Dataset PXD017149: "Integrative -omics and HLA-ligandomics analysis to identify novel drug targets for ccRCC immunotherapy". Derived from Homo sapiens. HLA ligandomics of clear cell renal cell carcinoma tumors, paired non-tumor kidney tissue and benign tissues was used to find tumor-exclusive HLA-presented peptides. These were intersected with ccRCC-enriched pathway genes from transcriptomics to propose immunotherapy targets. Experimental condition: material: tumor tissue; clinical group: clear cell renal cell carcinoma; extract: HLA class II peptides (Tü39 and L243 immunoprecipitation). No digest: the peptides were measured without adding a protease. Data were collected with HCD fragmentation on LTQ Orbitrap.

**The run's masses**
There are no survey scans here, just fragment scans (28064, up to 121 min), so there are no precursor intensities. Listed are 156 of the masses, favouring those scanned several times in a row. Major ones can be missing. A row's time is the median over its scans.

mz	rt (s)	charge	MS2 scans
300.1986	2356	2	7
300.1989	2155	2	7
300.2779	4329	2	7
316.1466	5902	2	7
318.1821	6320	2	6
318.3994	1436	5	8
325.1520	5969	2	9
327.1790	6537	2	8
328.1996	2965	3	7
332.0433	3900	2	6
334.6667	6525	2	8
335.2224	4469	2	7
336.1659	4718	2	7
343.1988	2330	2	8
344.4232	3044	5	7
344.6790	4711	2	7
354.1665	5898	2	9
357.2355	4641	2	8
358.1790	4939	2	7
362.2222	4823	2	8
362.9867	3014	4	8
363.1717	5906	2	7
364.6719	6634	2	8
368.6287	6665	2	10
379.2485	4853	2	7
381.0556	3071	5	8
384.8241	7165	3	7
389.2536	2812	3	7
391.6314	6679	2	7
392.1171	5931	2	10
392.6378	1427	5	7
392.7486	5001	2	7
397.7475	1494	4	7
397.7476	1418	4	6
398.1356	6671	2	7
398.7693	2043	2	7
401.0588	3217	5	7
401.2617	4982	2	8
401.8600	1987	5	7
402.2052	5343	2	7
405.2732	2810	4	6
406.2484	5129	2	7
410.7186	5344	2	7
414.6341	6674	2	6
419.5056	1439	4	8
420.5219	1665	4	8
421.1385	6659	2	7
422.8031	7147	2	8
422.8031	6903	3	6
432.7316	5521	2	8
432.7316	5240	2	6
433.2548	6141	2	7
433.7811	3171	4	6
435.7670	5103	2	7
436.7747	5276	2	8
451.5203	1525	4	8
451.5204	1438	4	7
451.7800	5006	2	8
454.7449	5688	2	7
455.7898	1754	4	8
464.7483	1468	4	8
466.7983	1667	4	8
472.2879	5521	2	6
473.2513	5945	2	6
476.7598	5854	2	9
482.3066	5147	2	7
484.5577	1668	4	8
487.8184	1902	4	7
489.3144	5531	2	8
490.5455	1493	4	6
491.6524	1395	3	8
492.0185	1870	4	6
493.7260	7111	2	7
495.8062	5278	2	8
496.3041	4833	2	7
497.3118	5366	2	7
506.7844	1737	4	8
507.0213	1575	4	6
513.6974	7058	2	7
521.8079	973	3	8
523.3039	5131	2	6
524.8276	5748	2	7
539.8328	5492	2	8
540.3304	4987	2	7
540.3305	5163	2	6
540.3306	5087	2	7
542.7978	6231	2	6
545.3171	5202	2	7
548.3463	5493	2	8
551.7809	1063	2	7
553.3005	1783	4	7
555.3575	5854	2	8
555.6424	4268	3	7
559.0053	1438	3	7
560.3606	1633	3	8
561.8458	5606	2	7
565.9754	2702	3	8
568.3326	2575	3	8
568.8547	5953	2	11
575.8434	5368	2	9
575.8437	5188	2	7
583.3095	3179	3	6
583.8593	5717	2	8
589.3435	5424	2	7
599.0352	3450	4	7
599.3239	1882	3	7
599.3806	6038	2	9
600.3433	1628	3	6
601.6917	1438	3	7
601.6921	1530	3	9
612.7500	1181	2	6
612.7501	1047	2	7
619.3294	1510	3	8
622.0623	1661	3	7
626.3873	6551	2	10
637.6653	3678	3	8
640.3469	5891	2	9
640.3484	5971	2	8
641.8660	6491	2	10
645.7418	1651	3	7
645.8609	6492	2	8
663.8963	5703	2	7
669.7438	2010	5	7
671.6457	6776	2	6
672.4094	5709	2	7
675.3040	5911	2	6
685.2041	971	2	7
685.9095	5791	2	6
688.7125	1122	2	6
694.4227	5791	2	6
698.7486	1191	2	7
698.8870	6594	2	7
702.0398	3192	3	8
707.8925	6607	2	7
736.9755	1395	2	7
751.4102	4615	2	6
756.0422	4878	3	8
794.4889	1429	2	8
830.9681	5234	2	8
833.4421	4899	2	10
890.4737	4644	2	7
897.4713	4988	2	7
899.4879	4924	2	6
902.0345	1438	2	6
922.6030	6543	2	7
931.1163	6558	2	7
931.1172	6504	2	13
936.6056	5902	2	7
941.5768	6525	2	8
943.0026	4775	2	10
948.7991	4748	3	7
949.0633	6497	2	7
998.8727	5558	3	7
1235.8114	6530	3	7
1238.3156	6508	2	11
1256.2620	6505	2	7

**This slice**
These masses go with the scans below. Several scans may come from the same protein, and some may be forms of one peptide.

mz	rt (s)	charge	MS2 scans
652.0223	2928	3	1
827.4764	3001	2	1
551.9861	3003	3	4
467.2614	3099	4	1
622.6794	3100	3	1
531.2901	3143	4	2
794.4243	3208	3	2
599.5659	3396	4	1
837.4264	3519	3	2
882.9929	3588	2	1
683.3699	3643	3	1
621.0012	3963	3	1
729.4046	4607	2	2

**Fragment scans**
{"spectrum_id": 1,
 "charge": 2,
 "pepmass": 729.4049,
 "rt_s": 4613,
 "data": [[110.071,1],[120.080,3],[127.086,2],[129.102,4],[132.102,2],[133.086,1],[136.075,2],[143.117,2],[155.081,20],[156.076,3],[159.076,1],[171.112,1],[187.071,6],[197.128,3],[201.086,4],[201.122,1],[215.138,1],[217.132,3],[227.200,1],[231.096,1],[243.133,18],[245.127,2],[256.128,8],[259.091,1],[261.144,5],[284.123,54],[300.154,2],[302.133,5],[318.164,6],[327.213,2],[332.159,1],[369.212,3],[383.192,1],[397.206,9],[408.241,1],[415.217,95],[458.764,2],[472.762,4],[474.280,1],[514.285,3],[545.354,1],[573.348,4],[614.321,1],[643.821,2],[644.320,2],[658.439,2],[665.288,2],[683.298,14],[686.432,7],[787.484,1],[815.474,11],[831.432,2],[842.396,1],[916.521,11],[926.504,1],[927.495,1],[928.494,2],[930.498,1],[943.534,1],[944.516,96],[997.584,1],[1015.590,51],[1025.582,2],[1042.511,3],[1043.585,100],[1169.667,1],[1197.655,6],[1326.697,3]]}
Possible peptides:
  IGRFVIEEVPGEL: 0.99
Protein: Gelsolin (GSN, P06396)
Interpreted peaks: 120.080 -> imm. F | 127.086 -> internal-PG-CO | 132.102 -> y1 | 143.117 -> a2 | 155.081 -> internal-PG | 159.076 -> internal-GE-CO | 171.112 -> b2 | 187.071 -> internal-GE | 197.128 -> internal-VP | 231.096 -> internal-EE-CO | 243.133 -> y2-H2O | 259.091 -> internal-EE | 261.144 -> y2 | 284.123 -> internal-PGE | 300.154 -> y3-H2O | 318.164 -> y3 | 327.213 -> b3 | 383.192 -> internal-EVPG | 397.206 -> y4-H2O | 408.241 -> b7++ | 415.217 -> y4 | 472.762 -> b8++ | 474.280 -> b4 | 514.285 -> y5 | 545.354 -> a5 | 573.348 -> b5 | 658.439 -> a6 | 686.432 -> b6 | 787.484 -> a7 | 815.474 -> b7 | 916.521 -> a8 | 926.504 -> b8-H2O | 927.495 -> b8-NH3 | 944.516 -> b8 | 1015.590 -> a9 | 1025.582 -> b9-H2O | 1043.585 -> b9 | 1169.667 -> a11 | 1197.655 -> b11 | 1326.697 -> b12

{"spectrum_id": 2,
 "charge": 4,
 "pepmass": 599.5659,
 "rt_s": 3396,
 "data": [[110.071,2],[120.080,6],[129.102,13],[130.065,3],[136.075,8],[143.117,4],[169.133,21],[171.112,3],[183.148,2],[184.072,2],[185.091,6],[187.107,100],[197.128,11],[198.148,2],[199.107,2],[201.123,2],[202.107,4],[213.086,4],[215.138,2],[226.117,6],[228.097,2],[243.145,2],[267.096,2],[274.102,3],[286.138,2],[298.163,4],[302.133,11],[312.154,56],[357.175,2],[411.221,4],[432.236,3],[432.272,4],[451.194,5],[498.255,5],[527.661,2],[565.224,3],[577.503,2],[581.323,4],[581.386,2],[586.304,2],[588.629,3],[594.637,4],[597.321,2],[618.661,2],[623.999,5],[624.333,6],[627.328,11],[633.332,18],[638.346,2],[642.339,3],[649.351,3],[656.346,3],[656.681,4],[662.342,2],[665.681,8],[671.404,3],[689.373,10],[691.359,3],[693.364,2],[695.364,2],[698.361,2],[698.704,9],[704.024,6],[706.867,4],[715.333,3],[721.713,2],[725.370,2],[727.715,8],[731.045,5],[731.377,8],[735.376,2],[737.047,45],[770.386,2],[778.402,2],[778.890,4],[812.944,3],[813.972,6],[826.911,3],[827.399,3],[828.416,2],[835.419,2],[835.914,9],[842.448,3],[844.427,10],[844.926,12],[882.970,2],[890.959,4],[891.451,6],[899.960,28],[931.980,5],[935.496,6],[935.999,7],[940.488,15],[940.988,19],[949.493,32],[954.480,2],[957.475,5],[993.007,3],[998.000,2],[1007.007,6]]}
Possible peptides:
  DGTGQKQIWRIEGSNKVPVDPA: 0.99
Protein: Gelsolin (GSN, P06396)
Interpreted peaks: 169.133 -> internal-VP-CO | 185.091 -> internal-DP-CO | 187.107 -> y2 | 197.128 -> internal-VP | 213.086 -> internal-DP | 243.145 -> internal-NK | 274.102 -> b3 | 302.133 -> y3 | 312.154 -> internal-PVD | 411.221 -> internal-VPVD | 498.255 -> y5 | 597.321 -> y6 | 633.332 -> b17+++ | 642.339 -> b11++ | 665.681 -> b18+++ | 698.704 -> b19+++ | 706.867 -> b12++ | 715.333 -> b7 | 735.376 -> b13++ | 737.047 -> b20+++ | 778.890 -> b14++ | 826.911 -> b15-H2O++ | 827.399 -> b15-NH3++ | 828.416 -> b8 | 835.914 -> b15++ | 890.959 -> b16-H2O++ | 891.451 -> b16-NH3++ | 899.960 -> b16++ | 940.488 -> b17-H2O++ | 940.988 -> b17-NH3++ | 949.493 -> b17++

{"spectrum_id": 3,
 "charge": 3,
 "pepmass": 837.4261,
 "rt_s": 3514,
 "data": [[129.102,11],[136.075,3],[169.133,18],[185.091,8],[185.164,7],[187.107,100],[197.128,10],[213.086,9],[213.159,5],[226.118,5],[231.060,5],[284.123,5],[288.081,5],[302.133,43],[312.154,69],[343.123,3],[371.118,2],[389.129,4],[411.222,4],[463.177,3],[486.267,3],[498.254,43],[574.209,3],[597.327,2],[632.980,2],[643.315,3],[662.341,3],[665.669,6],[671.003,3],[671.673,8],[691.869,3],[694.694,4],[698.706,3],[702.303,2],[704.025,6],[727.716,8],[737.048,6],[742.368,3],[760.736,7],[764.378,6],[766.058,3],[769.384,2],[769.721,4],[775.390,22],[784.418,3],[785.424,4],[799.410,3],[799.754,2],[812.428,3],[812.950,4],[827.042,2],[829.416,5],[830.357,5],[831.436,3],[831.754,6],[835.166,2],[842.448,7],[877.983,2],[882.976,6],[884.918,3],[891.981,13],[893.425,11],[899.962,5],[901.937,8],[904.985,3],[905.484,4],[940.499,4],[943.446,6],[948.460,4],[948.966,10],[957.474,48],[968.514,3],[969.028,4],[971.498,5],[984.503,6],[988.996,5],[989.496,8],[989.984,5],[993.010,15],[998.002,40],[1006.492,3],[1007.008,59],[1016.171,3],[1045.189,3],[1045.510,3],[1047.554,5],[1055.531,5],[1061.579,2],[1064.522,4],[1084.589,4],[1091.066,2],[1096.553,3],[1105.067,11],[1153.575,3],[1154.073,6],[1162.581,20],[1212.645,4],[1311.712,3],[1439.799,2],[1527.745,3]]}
Compared with scan 2, this peptide measures about 115.02 Da heavier. The peaks in common include that scan's y2, y3, y5 and y6. Moved by the same mass, divided by the ion's charge: scan 2's b3 to 389.129 (b4 here), b7 to 830.357 (b8 here), b8 to 943.446 (b9 here), b12++ to 764.378 (b13++ here), b15++ to 893.425 (b16++ here).
Possible peptides:
  DDGTGQKQIWRIEGSNKVPVDPA: 0.99
Protein: Gelsolin (GSN, P06396)
Interpreted peaks: 169.133 -> internal-VP-CO | 185.091 -> internal-DP-CO | 187.107 -> y2 | 197.128 -> internal-VP | 213.086 -> internal-DP | 231.060 -> b2 | 284.123 -> y3-H2O | 288.081 -> b3 | 302.133 -> y3 | 312.154 -> internal-PVD | 371.118 -> b4-H2O | 389.129 -> b4 | 411.222 -> internal-VPVD | 498.254 -> y5 | 574.209 -> b6 | 597.327 -> y6 | 643.315 -> b11++ | 702.303 -> b7 | 760.736 -> y21+++ | 764.378 -> b13++ | 784.418 -> y14++ | 830.357 -> b8 | 831.754 -> parent-NH3+++ | 884.918 -> b16-NH3++ | 893.425 -> b16++ | 904.985 -> y16++ | 905.484 -> y16++ M+1 | 943.446 -> b9 | 948.460 -> b17-H2O++ | 948.966 -> b17-NH3++ | 957.474 -> b17++ | 969.028 -> y17++ | 998.002 -> b18-H2O++ | 1007.008 -> b18++ | 1055.531 -> b19++ | 1061.579 -> y19++ | 1096.553 -> b20-NH3++ | 1105.067 -> b20++ | 1153.575 -> b21-H2O++ | 1154.073 -> b21-NH3++ | 1162.581 -> b21++ | 1527.745 -> b13

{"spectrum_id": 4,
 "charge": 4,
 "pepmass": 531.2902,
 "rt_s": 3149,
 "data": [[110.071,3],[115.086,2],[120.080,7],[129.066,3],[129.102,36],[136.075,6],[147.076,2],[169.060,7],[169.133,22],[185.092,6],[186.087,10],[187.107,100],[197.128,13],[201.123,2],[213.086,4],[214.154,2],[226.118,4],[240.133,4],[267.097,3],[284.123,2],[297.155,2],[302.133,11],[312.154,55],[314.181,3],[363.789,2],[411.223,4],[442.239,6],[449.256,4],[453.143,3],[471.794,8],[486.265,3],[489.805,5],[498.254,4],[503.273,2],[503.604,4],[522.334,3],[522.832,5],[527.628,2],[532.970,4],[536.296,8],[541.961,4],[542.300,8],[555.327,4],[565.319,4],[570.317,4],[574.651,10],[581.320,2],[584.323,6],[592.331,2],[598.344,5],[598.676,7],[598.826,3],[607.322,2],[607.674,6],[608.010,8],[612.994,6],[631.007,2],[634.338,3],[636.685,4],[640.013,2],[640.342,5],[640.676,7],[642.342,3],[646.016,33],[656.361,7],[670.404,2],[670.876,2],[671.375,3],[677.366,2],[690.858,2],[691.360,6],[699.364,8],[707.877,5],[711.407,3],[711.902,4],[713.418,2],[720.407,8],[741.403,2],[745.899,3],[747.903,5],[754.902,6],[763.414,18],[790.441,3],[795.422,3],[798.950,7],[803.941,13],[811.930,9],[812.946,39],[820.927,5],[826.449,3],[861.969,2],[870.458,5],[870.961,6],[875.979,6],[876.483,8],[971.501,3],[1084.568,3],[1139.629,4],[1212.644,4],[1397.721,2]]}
Compared with scan 2, this peptide measures about 273.10 Da lighter. Shared peaks include that scan's y2, y3 and y5. Shifted by that mass, divided by the ion's charge: scan 2's b7 to 442.239 (b4 here), b8 to 555.327 (b5 here), b12++ to 570.317 (b9++ here), b13++ to 598.826 (b10++ here), b14++ to 642.342 (b11++ here).
Possible peptides:
  GQKQIWRIEGSNKVPVDPA: 0.99
Protein: Gelsolin (GSN, P06396)
Interpreted peaks: 169.060 -> b2-NH3 | 169.133 -> internal-VP-CO | 185.092 -> internal-DP-CO | 186.087 -> b2 | 187.107 -> y2 | 197.128 -> internal-VP | 213.086 -> internal-DP | 284.123 -> y3-H2O | 297.155 -> b3-NH3 | 302.133 -> y3 | 312.154 -> internal-PVD | 314.181 -> b3 | 411.223 -> internal-VPVD | 442.239 -> b4 | 449.256 -> b7++ | 498.254 -> y5 | 542.300 -> b14+++ | 555.327 -> b5 | 570.317 -> b9++ | 574.651 -> b15+++ | 598.826 -> b10++ | 607.674 -> b16+++ | 608.010 -> b16+++ M+1 | 642.342 -> b11++ | 646.016 -> b17+++ | 690.858 -> b12-NH3++ | 699.364 -> b12++ | 741.403 -> b6 | 754.902 -> b13-NH3++ | 763.414 -> b13++ | 803.941 -> b14-H2O++ | 812.946 -> b14++ | 1139.629 -> b9 | 1397.721 -> b12

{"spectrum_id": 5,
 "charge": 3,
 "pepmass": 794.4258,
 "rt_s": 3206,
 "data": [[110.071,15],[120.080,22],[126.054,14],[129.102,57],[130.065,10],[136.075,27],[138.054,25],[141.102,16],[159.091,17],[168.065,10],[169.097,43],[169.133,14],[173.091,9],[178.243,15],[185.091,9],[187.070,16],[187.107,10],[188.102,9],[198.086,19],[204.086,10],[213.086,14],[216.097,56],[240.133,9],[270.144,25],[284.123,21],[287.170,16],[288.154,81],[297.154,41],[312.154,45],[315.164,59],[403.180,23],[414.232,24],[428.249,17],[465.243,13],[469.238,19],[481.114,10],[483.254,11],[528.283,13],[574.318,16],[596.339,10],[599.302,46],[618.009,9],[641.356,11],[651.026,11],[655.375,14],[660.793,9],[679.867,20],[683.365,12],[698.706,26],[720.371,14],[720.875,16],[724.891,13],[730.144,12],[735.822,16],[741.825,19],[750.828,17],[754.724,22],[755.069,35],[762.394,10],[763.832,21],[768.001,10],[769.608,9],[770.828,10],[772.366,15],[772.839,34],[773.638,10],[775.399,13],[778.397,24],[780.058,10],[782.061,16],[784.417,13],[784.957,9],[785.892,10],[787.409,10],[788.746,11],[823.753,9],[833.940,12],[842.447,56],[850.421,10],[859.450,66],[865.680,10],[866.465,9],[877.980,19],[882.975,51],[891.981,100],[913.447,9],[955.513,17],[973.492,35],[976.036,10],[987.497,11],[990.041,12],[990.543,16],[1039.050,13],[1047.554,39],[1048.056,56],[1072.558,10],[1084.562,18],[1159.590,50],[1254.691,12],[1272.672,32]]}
Possible peptides:
  GTGQKQIWRIEGSNKVPVDPAT: 0.90
Protein: Gelsolin (GSN, P06396)
Interpreted peaks: 159.091 -> imm. W | 173.091 -> y2-H2O | 188.102 -> a3 | 198.086 -> b3-H2O | 216.097 -> b3 | 270.144 -> y3-H2O | 284.123 -> internal-DPA | 288.154 -> y3 | 312.154 -> internal-PVD | 403.180 -> y4 | 528.283 -> b9++ | 599.302 -> y6 | 778.397 -> b14++ | 788.746 -> parent-NH3+++ | 833.940 -> b15-NH3++ | 842.447 -> b15++ | 882.975 -> b16-H2O++ | 891.981 -> b16++ | 955.513 -> y17++ | 990.041 -> b18++ | 990.543 -> b18++ M+1 | 1039.050 -> b19-NH3++ | 1047.554 -> b19++ | 1048.056 -> b19++ M+1 | 1084.562 -> y11

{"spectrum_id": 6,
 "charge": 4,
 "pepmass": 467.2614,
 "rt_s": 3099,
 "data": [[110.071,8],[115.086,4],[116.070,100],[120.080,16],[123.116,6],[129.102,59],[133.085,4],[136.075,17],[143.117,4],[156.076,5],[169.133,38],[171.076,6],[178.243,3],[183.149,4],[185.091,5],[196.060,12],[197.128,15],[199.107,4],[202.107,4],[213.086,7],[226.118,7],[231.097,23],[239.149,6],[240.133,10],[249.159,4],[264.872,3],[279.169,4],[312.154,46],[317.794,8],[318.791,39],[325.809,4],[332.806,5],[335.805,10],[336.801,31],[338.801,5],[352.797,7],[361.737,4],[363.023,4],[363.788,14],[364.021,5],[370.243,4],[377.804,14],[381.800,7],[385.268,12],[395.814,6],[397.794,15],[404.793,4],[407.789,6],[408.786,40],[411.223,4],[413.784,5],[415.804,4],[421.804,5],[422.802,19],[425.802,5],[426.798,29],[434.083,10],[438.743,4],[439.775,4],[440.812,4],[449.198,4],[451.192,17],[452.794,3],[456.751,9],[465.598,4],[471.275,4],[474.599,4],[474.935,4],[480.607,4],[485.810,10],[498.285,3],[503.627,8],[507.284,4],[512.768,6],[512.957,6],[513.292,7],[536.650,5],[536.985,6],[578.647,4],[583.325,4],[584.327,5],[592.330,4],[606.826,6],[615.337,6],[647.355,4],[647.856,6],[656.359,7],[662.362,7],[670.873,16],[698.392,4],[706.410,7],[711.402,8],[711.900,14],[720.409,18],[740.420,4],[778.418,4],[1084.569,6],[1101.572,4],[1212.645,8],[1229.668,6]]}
Possible peptides:
  KQIWRIEGSNKVPVDP: 0.99
Protein: Gelsolin (GSN, P06396)
Interpreted peaks: 116.070 -> y1 | 120.080 -> b2-H2O++ | 213.086 -> y2-H2O | 231.097 -> y2 | 239.149 -> b2-H2O | 240.133 -> b2-NH3 | 312.154 -> y3-H2O | 370.243 -> b3 | 411.223 -> internal-VPVD | 480.607 -> b12+++ | 512.957 -> b13+++ | 513.292 -> b13+++ M+1 | 584.327 -> b15+++ | 606.826 -> b10++ | 662.362 -> b11-NH3++ | 670.873 -> b11++ | 711.402 -> b12-H2O++ | 711.900 -> b12-NH3++ | 720.409 -> b12++ | 1212.645 -> b10

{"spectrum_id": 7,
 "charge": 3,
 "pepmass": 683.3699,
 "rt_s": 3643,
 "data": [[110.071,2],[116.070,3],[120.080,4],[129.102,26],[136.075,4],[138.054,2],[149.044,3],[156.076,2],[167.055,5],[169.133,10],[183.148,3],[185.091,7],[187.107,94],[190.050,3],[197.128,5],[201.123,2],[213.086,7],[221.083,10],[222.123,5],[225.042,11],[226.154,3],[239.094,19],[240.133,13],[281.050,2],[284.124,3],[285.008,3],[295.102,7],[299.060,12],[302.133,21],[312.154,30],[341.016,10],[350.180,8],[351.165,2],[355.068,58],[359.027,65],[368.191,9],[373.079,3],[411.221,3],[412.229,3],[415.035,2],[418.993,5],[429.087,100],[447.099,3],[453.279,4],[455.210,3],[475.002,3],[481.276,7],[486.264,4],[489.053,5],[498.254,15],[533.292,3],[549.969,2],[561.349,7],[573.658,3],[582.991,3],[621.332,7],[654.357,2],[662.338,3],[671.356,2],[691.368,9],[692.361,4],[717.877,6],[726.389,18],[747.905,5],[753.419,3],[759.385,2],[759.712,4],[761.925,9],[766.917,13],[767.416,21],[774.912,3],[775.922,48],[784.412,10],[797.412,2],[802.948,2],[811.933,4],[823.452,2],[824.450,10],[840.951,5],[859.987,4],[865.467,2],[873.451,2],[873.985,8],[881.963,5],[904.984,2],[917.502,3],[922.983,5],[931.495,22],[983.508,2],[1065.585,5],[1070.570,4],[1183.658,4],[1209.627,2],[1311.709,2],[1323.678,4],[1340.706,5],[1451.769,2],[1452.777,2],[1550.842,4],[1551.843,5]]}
Against scan 4, the neutral mass is about 74.04 Da lighter. Shared peaks include scan 4's y2, y3 and y5. Shifted by that mass, divided by the ion's charge: scan 4's b3 to 240.133 (b2 here), b4 to 368.191 (b3 here), b5 to 481.276 (b4 here), b7++ to 412.229 (b6++ here), b9 to 1065.585 (b8 here).
Possible peptides:
  [Gln->pyro-Glu]-QKQIWRIEGSNKVPVDPA: 0.99
Protein: Gelsolin (GSN, P06396)
Interpreted peaks: 169.133 -> internal-VP-CO | 185.091 -> internal-DP-CO | 187.107 -> y2 | 197.128 -> internal-VP | 213.086 -> internal-DP | 222.123 -> b2-H2O | 240.133 -> b2 | 284.124 -> y3-H2O | 302.133 -> y3 | 312.154 -> internal-PVD | 350.180 -> b3-H2O | 351.165 -> b3-NH3 | 368.191 -> b3 | 411.221 -> internal-VPVD | 412.229 -> b6++ | 453.279 -> a4 | 481.276 -> b4 | 498.254 -> y5 | 533.292 -> b8++ | 662.338 -> b11++ | 691.368 -> y13++ | 717.877 -> b12-NH3++ | 726.389 -> b12++ | 766.917 -> b13-H2O++ | 767.416 -> b13-NH3++ | 775.922 -> b13++ | 784.412 -> y14++ | 823.452 -> b6 | 824.450 -> b14++ | 840.951 -> y15++ | 865.467 -> b15-NH3++ | 873.985 -> b15++ | 904.984 -> y16++ | 922.983 -> b16-NH3++ | 931.495 -> b16++ | 983.508 -> y10 | 1065.585 -> b8 | 1209.627 -> b10 | 1323.678 -> b11 | 1451.769 -> b12 | 1452.777 -> b12 M+1 | 1550.842 -> b13 | 1551.843 -> b13 M+1

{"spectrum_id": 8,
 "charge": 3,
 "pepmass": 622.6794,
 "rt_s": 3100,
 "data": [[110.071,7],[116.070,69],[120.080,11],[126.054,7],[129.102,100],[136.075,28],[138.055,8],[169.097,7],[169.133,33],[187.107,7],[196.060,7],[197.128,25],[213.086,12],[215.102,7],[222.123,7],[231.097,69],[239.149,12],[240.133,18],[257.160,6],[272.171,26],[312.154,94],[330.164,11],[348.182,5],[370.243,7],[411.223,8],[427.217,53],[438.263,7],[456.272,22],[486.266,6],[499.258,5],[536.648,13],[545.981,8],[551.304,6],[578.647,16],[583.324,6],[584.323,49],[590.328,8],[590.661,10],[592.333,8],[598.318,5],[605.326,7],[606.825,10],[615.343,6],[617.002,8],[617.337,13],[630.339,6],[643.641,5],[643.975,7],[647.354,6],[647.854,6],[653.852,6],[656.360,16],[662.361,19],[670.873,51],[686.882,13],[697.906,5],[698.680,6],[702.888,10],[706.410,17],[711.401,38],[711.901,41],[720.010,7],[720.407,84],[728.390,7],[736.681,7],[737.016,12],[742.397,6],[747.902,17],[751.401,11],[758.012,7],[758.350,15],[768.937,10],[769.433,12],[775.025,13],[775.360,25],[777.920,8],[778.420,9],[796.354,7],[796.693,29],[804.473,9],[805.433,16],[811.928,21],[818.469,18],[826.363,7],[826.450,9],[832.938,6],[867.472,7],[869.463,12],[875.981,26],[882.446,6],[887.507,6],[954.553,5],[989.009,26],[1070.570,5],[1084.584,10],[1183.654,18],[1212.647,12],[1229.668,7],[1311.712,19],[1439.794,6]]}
The same neutral mass as scan 6, in a different charge state and at about the same time. The peaks in common include that scan's b3, b10, b10++, b11++, b12++, y1 and y2.
Possible peptides:
  KQIWRIEGSNKVPVDP: 0.99
Protein: Gelsolin (GSN, P06396)
Interpreted peaks: 116.070 -> y1 | 120.080 -> b2-H2O++ | 169.133 -> internal-VP-CO | 187.107 -> internal-VD-CO | 197.128 -> internal-VP | 213.086 -> y2-H2O | 215.102 -> internal-VD | 231.097 -> y2 | 239.149 -> b2-H2O | 240.133 -> b2-NH3 | 257.160 -> b2 | 312.154 -> y3-H2O | 330.164 -> y3 | 370.243 -> b3 | 411.223 -> internal-VPVD | 427.217 -> y4 | 456.272 -> internal-IWR | 598.318 -> b10-NH3++ | 606.825 -> b10++ | 617.002 -> parent-NH3+++ | 617.337 -> parent-NH3+++ M+1 | 662.361 -> b11-NH3++ | 670.873 -> b11++ | 711.401 -> b12-H2O++ | 711.901 -> b12-H2O++ M+1 | 720.407 -> b12++ | 751.401 -> y7-NH3 | 768.937 -> b13++ | 769.433 -> b13++ M+1 | 805.433 -> y14++ | 818.469 -> b14++ | 867.472 -> b15-NH3++ | 869.463 -> y15++ | 875.981 -> b15++ | 954.553 -> b7 | 1212.647 -> b10 | 1439.794 -> b12

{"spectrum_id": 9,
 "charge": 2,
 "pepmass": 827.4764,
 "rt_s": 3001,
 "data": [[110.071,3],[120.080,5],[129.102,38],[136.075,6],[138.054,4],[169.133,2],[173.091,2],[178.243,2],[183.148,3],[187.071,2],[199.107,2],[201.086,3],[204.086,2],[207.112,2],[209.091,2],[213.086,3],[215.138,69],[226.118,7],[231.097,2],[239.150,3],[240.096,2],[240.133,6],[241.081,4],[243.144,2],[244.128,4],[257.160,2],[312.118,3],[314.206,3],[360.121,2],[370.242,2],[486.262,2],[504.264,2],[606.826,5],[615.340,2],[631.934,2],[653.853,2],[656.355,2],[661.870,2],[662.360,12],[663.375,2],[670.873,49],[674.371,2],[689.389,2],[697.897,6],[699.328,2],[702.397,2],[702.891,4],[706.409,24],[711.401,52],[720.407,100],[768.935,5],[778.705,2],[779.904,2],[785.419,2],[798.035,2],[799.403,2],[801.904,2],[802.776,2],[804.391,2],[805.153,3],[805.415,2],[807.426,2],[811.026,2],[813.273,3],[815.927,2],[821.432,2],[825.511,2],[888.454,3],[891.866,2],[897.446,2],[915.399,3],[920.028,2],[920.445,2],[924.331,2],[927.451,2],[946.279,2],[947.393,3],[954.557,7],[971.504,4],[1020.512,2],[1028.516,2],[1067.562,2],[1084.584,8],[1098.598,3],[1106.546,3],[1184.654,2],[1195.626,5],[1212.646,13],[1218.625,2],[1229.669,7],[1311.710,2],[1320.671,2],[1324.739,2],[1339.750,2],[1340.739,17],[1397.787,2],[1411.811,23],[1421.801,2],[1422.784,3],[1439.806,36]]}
Relative to scan 8, this peptide measures about 212.08 Da lighter. The peaks in common include that scan's b3, b7, b10, b10++, b11++, b12, b12++ and b13++. Moved by the same mass: that scan's y4 to 215.138 (y2 here).
Possible peptides:
  KQIWRIEGSNKVPV: 0.99
Protein: Gelsolin (GSN, P06396)
Interpreted peaks: 187.071 -> internal-EG | 215.138 -> y2 | 239.150 -> b2-H2O | 240.133 -> b2-NH3 | 243.144 -> internal-NK | 257.160 -> b2 | 314.206 -> y3 | 370.242 -> b3 | 606.826 -> b10++ | 661.870 -> b11-H2O++ | 662.360 -> b11-NH3++ | 670.873 -> b11++ | 711.401 -> b12-H2O++ | 720.407 -> b12++ | 768.935 -> b13++ | 825.511 -> b6 | 954.557 -> b7 | 1098.598 -> b9 | 1184.654 -> a10 | 1195.626 -> b10-NH3 | 1212.646 -> b10 | 1340.739 -> b11 | 1397.787 -> y12 | 1411.811 -> a12 | 1421.801 -> b12-H2O | 1422.784 -> b12-NH3 | 1439.806 -> b12

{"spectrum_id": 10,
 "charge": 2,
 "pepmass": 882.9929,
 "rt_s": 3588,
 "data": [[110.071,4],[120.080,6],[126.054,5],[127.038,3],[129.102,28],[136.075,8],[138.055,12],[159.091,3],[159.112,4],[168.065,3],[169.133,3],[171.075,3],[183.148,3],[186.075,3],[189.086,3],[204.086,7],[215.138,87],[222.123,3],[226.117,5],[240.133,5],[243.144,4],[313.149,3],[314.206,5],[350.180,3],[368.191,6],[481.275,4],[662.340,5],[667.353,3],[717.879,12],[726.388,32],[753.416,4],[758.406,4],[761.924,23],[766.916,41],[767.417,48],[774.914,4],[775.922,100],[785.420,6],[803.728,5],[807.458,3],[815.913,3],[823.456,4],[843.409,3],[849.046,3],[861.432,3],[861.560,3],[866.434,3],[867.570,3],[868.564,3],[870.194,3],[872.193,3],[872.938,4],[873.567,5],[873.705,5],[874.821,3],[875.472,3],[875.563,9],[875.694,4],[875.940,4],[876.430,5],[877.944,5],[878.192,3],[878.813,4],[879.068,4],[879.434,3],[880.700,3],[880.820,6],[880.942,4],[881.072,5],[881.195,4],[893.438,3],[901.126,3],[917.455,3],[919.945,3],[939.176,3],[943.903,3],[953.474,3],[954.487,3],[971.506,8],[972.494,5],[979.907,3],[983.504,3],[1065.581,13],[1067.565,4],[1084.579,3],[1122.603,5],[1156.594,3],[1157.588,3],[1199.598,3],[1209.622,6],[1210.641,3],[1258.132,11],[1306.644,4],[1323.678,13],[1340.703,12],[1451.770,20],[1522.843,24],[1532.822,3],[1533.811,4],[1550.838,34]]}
Against scan 7, the neutral mass is about 283.12 Da lighter. Recurring here: scan 7's b8, b10, b11, b11++, b12, b12++, b13 and b13++. Shifted by that mass: that scan's y5 to 215.138 (y2 here).
Possible peptides:
  [Gln->pyro-Glu]-QKQIWRIEGSNKVPV: 0.99
Protein: Gelsolin (GSN, P06396)
Interpreted peaks: 159.091 -> imm. W | 215.138 -> y2 | 222.123 -> b2-H2O | 240.133 -> b2 | 243.144 -> internal-NK | 314.206 -> y3 | 350.180 -> b3-H2O | 368.191 -> b3 | 481.275 -> b4 | 662.340 -> b11++ | 667.353 -> b5 | 717.879 -> b12-NH3++ | 726.388 -> b12++ | 766.916 -> b13-H2O++ | 767.417 -> b13-H2O++ M+1 | 775.922 -> b13++ | 823.456 -> b6 | 1065.581 -> b8 | 1122.603 -> b9 | 1209.622 -> b10 | 1306.644 -> b11-NH3 | 1323.678 -> b11 | 1451.770 -> b12 | 1522.843 -> a13 | 1532.822 -> b13-H2O | 1533.811 -> b13-NH3 | 1550.838 -> b13

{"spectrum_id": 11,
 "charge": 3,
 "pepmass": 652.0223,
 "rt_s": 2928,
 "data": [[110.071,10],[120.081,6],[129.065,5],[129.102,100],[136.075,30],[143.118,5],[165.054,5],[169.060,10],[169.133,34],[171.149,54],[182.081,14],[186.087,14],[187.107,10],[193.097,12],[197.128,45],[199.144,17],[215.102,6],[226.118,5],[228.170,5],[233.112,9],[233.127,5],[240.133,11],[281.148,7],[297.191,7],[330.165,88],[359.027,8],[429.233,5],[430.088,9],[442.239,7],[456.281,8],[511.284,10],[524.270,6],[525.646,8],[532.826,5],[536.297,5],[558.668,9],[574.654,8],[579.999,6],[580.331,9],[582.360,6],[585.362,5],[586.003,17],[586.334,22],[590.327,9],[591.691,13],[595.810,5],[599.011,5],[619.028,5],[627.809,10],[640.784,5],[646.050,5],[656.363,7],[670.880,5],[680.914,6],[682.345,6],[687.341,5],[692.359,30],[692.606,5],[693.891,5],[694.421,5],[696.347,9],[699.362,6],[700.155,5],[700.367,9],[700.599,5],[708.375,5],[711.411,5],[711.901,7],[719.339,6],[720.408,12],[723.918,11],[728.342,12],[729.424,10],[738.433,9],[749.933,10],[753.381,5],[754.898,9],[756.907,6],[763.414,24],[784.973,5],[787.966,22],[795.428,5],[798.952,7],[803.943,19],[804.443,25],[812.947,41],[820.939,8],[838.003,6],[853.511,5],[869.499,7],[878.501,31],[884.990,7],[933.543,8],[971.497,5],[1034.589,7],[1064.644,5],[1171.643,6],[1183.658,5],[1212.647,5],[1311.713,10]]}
Relative to scan 4, this peptide measures about 168.09 Da lighter. The peaks in common include scan 4's b2, b4, b12++, b13++ and b14++. Shifted by that mass: that scan's y5 to 330.165 (y3 here).
Possible peptides:
  GQKQIWRIEGSNKVPVD: 0.99
Protein: Gelsolin (GSN, P06396)
Interpreted peaks: 169.060 -> b2-NH3 | 186.087 -> b2 | 215.102 -> y2-H2O | 233.112 -> y2 | 330.165 -> y3 | 429.233 -> y4 | 442.239 -> b4 | 590.327 -> y15+++ | 699.362 -> b12++ | 700.367 -> y12++ | 754.898 -> b13-NH3++ | 756.907 -> y13++ | 763.414 -> b13++ | 803.943 -> b14-H2O++ | 804.443 -> b14-H2O++ M+1 | 812.947 -> b14++ | 820.939 -> y14++ | 884.990 -> y15++

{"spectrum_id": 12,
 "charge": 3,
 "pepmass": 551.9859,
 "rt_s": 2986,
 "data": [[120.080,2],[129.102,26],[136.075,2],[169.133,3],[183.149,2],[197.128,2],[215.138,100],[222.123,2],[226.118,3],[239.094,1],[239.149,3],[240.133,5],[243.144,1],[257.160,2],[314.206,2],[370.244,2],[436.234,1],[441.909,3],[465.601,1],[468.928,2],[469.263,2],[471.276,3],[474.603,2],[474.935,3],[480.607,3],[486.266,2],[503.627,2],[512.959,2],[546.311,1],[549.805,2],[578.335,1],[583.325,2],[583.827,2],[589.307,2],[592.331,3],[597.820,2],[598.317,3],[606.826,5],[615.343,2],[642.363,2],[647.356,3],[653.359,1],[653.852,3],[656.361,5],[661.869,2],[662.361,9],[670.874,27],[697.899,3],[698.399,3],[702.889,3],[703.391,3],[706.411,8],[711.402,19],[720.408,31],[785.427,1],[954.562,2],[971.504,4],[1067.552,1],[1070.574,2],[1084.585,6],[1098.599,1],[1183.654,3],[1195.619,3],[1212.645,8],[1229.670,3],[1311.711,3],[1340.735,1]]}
The same neutral mass as scan 9, in a different charge state and at about the same time. The peaks in common include that scan's b9, b10, b10++, b11, b11++, b12++, y2 and y3.
Possible peptides:
  KQIWRIEGSNKVPV: 0.99
Protein: Gelsolin (GSN, P06396)
Interpreted peaks: 120.080 -> b2-H2O++ | 197.128 -> y2-H2O | 215.138 -> y2 | 239.149 -> b2-H2O | 240.133 -> b2-NH3 | 243.144 -> internal-NK | 257.160 -> b2 | 314.206 -> y3 | 370.244 -> b3 | 469.263 -> b7-NH3++ | 546.311 -> parent-NH3+++ | 549.805 -> b9++ | 597.820 -> b10-H2O++ | 598.317 -> b10-NH3++ | 606.826 -> b10++ | 661.869 -> b11-H2O++ | 662.361 -> b11-NH3++ | 670.874 -> b11++ | 711.402 -> b12-H2O++ | 720.408 -> b12++ | 1098.599 -> b9 | 1195.619 -> b10-NH3 | 1212.645 -> b10 | 1340.735 -> b11

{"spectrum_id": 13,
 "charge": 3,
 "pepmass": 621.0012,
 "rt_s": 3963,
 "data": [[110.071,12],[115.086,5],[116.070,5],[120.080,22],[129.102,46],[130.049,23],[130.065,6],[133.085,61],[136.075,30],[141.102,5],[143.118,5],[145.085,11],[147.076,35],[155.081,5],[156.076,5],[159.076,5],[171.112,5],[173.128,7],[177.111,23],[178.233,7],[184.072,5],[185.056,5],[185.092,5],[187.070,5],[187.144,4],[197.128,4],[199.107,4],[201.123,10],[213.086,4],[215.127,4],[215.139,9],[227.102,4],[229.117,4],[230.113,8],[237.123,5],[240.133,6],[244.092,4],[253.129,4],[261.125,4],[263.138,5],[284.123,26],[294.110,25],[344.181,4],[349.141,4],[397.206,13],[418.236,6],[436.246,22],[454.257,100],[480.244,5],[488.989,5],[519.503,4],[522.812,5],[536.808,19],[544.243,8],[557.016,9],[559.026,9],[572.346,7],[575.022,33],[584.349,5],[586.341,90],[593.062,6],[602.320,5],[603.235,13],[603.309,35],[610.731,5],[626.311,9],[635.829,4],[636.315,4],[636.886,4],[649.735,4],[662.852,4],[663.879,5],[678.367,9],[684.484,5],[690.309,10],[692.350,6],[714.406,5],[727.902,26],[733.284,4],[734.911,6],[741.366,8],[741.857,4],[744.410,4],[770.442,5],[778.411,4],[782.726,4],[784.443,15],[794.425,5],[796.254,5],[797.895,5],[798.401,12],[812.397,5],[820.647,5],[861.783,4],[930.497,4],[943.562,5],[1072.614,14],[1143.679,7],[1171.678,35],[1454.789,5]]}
Possible peptides:
  KIGRFVIEEVPGELM[Oxidation]Q: 0.90
Protein: Gelsolin (GSN, P06396)
Interpreted peaks: 120.080 -> imm. F | 130.049 -> y1-NH3 | 141.102 -> b3-H2O++ | 147.076 -> y1 | 230.113 -> y2-CH4SO | 284.123 -> internal-PGE | 294.110 -> y2 | 397.206 -> internal-PGEL | 536.808 -> b9++ | 544.243 -> internal-PGELM[Oxidation] | 586.341 -> b10++ | 626.311 -> y6-CH4SO | 690.309 -> y6 | 727.902 -> b13++ | 784.443 -> b14++ | 943.562 -> b8 | 1072.614 -> b9 | 1143.679 -> a10 | 1171.678 -> b10 | 1454.789 -> b13

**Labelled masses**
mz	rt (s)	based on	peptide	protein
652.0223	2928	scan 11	GQKQIWRIEGSNKVPVD	GSN
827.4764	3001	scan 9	KQIWRIEGSNKVPV	GSN
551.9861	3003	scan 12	KQIWRIEGSNKVPV	GSN
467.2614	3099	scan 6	KQIWRIEGSNKVPVDP	GSN
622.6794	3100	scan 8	KQIWRIEGSNKVPVDP	GSN
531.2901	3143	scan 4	GQKQIWRIEGSNKVPVDPA	GSN
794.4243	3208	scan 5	GTGQKQIWRIEGSNKVPVDPAT	GSN
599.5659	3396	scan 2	DGTGQKQIWRIEGSNKVPVDPA	GSN
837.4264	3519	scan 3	DDGTGQKQIWRIEGSNKVPVDPA	GSN
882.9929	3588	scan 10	[Gln->pyro-Glu]-QKQIWRIEGSNKVPV	GSN
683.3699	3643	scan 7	[Gln->pyro-Glu]-QKQIWRIEGSNKVPVDPA	GSN
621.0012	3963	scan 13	KIGRFVIEEVPGELM[Oxidation]Q	GSN
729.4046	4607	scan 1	IGRFVIEEVPGEL	GSN

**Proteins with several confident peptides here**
- Scans 1, 2, 3, 4, 5, 6, 7, 8, 9, 10, 11, 12 and 13: 11 peptides of Gelsolin (GSN, P06396). These scans cover residues 441-464 and 675-690 of its 782 residues.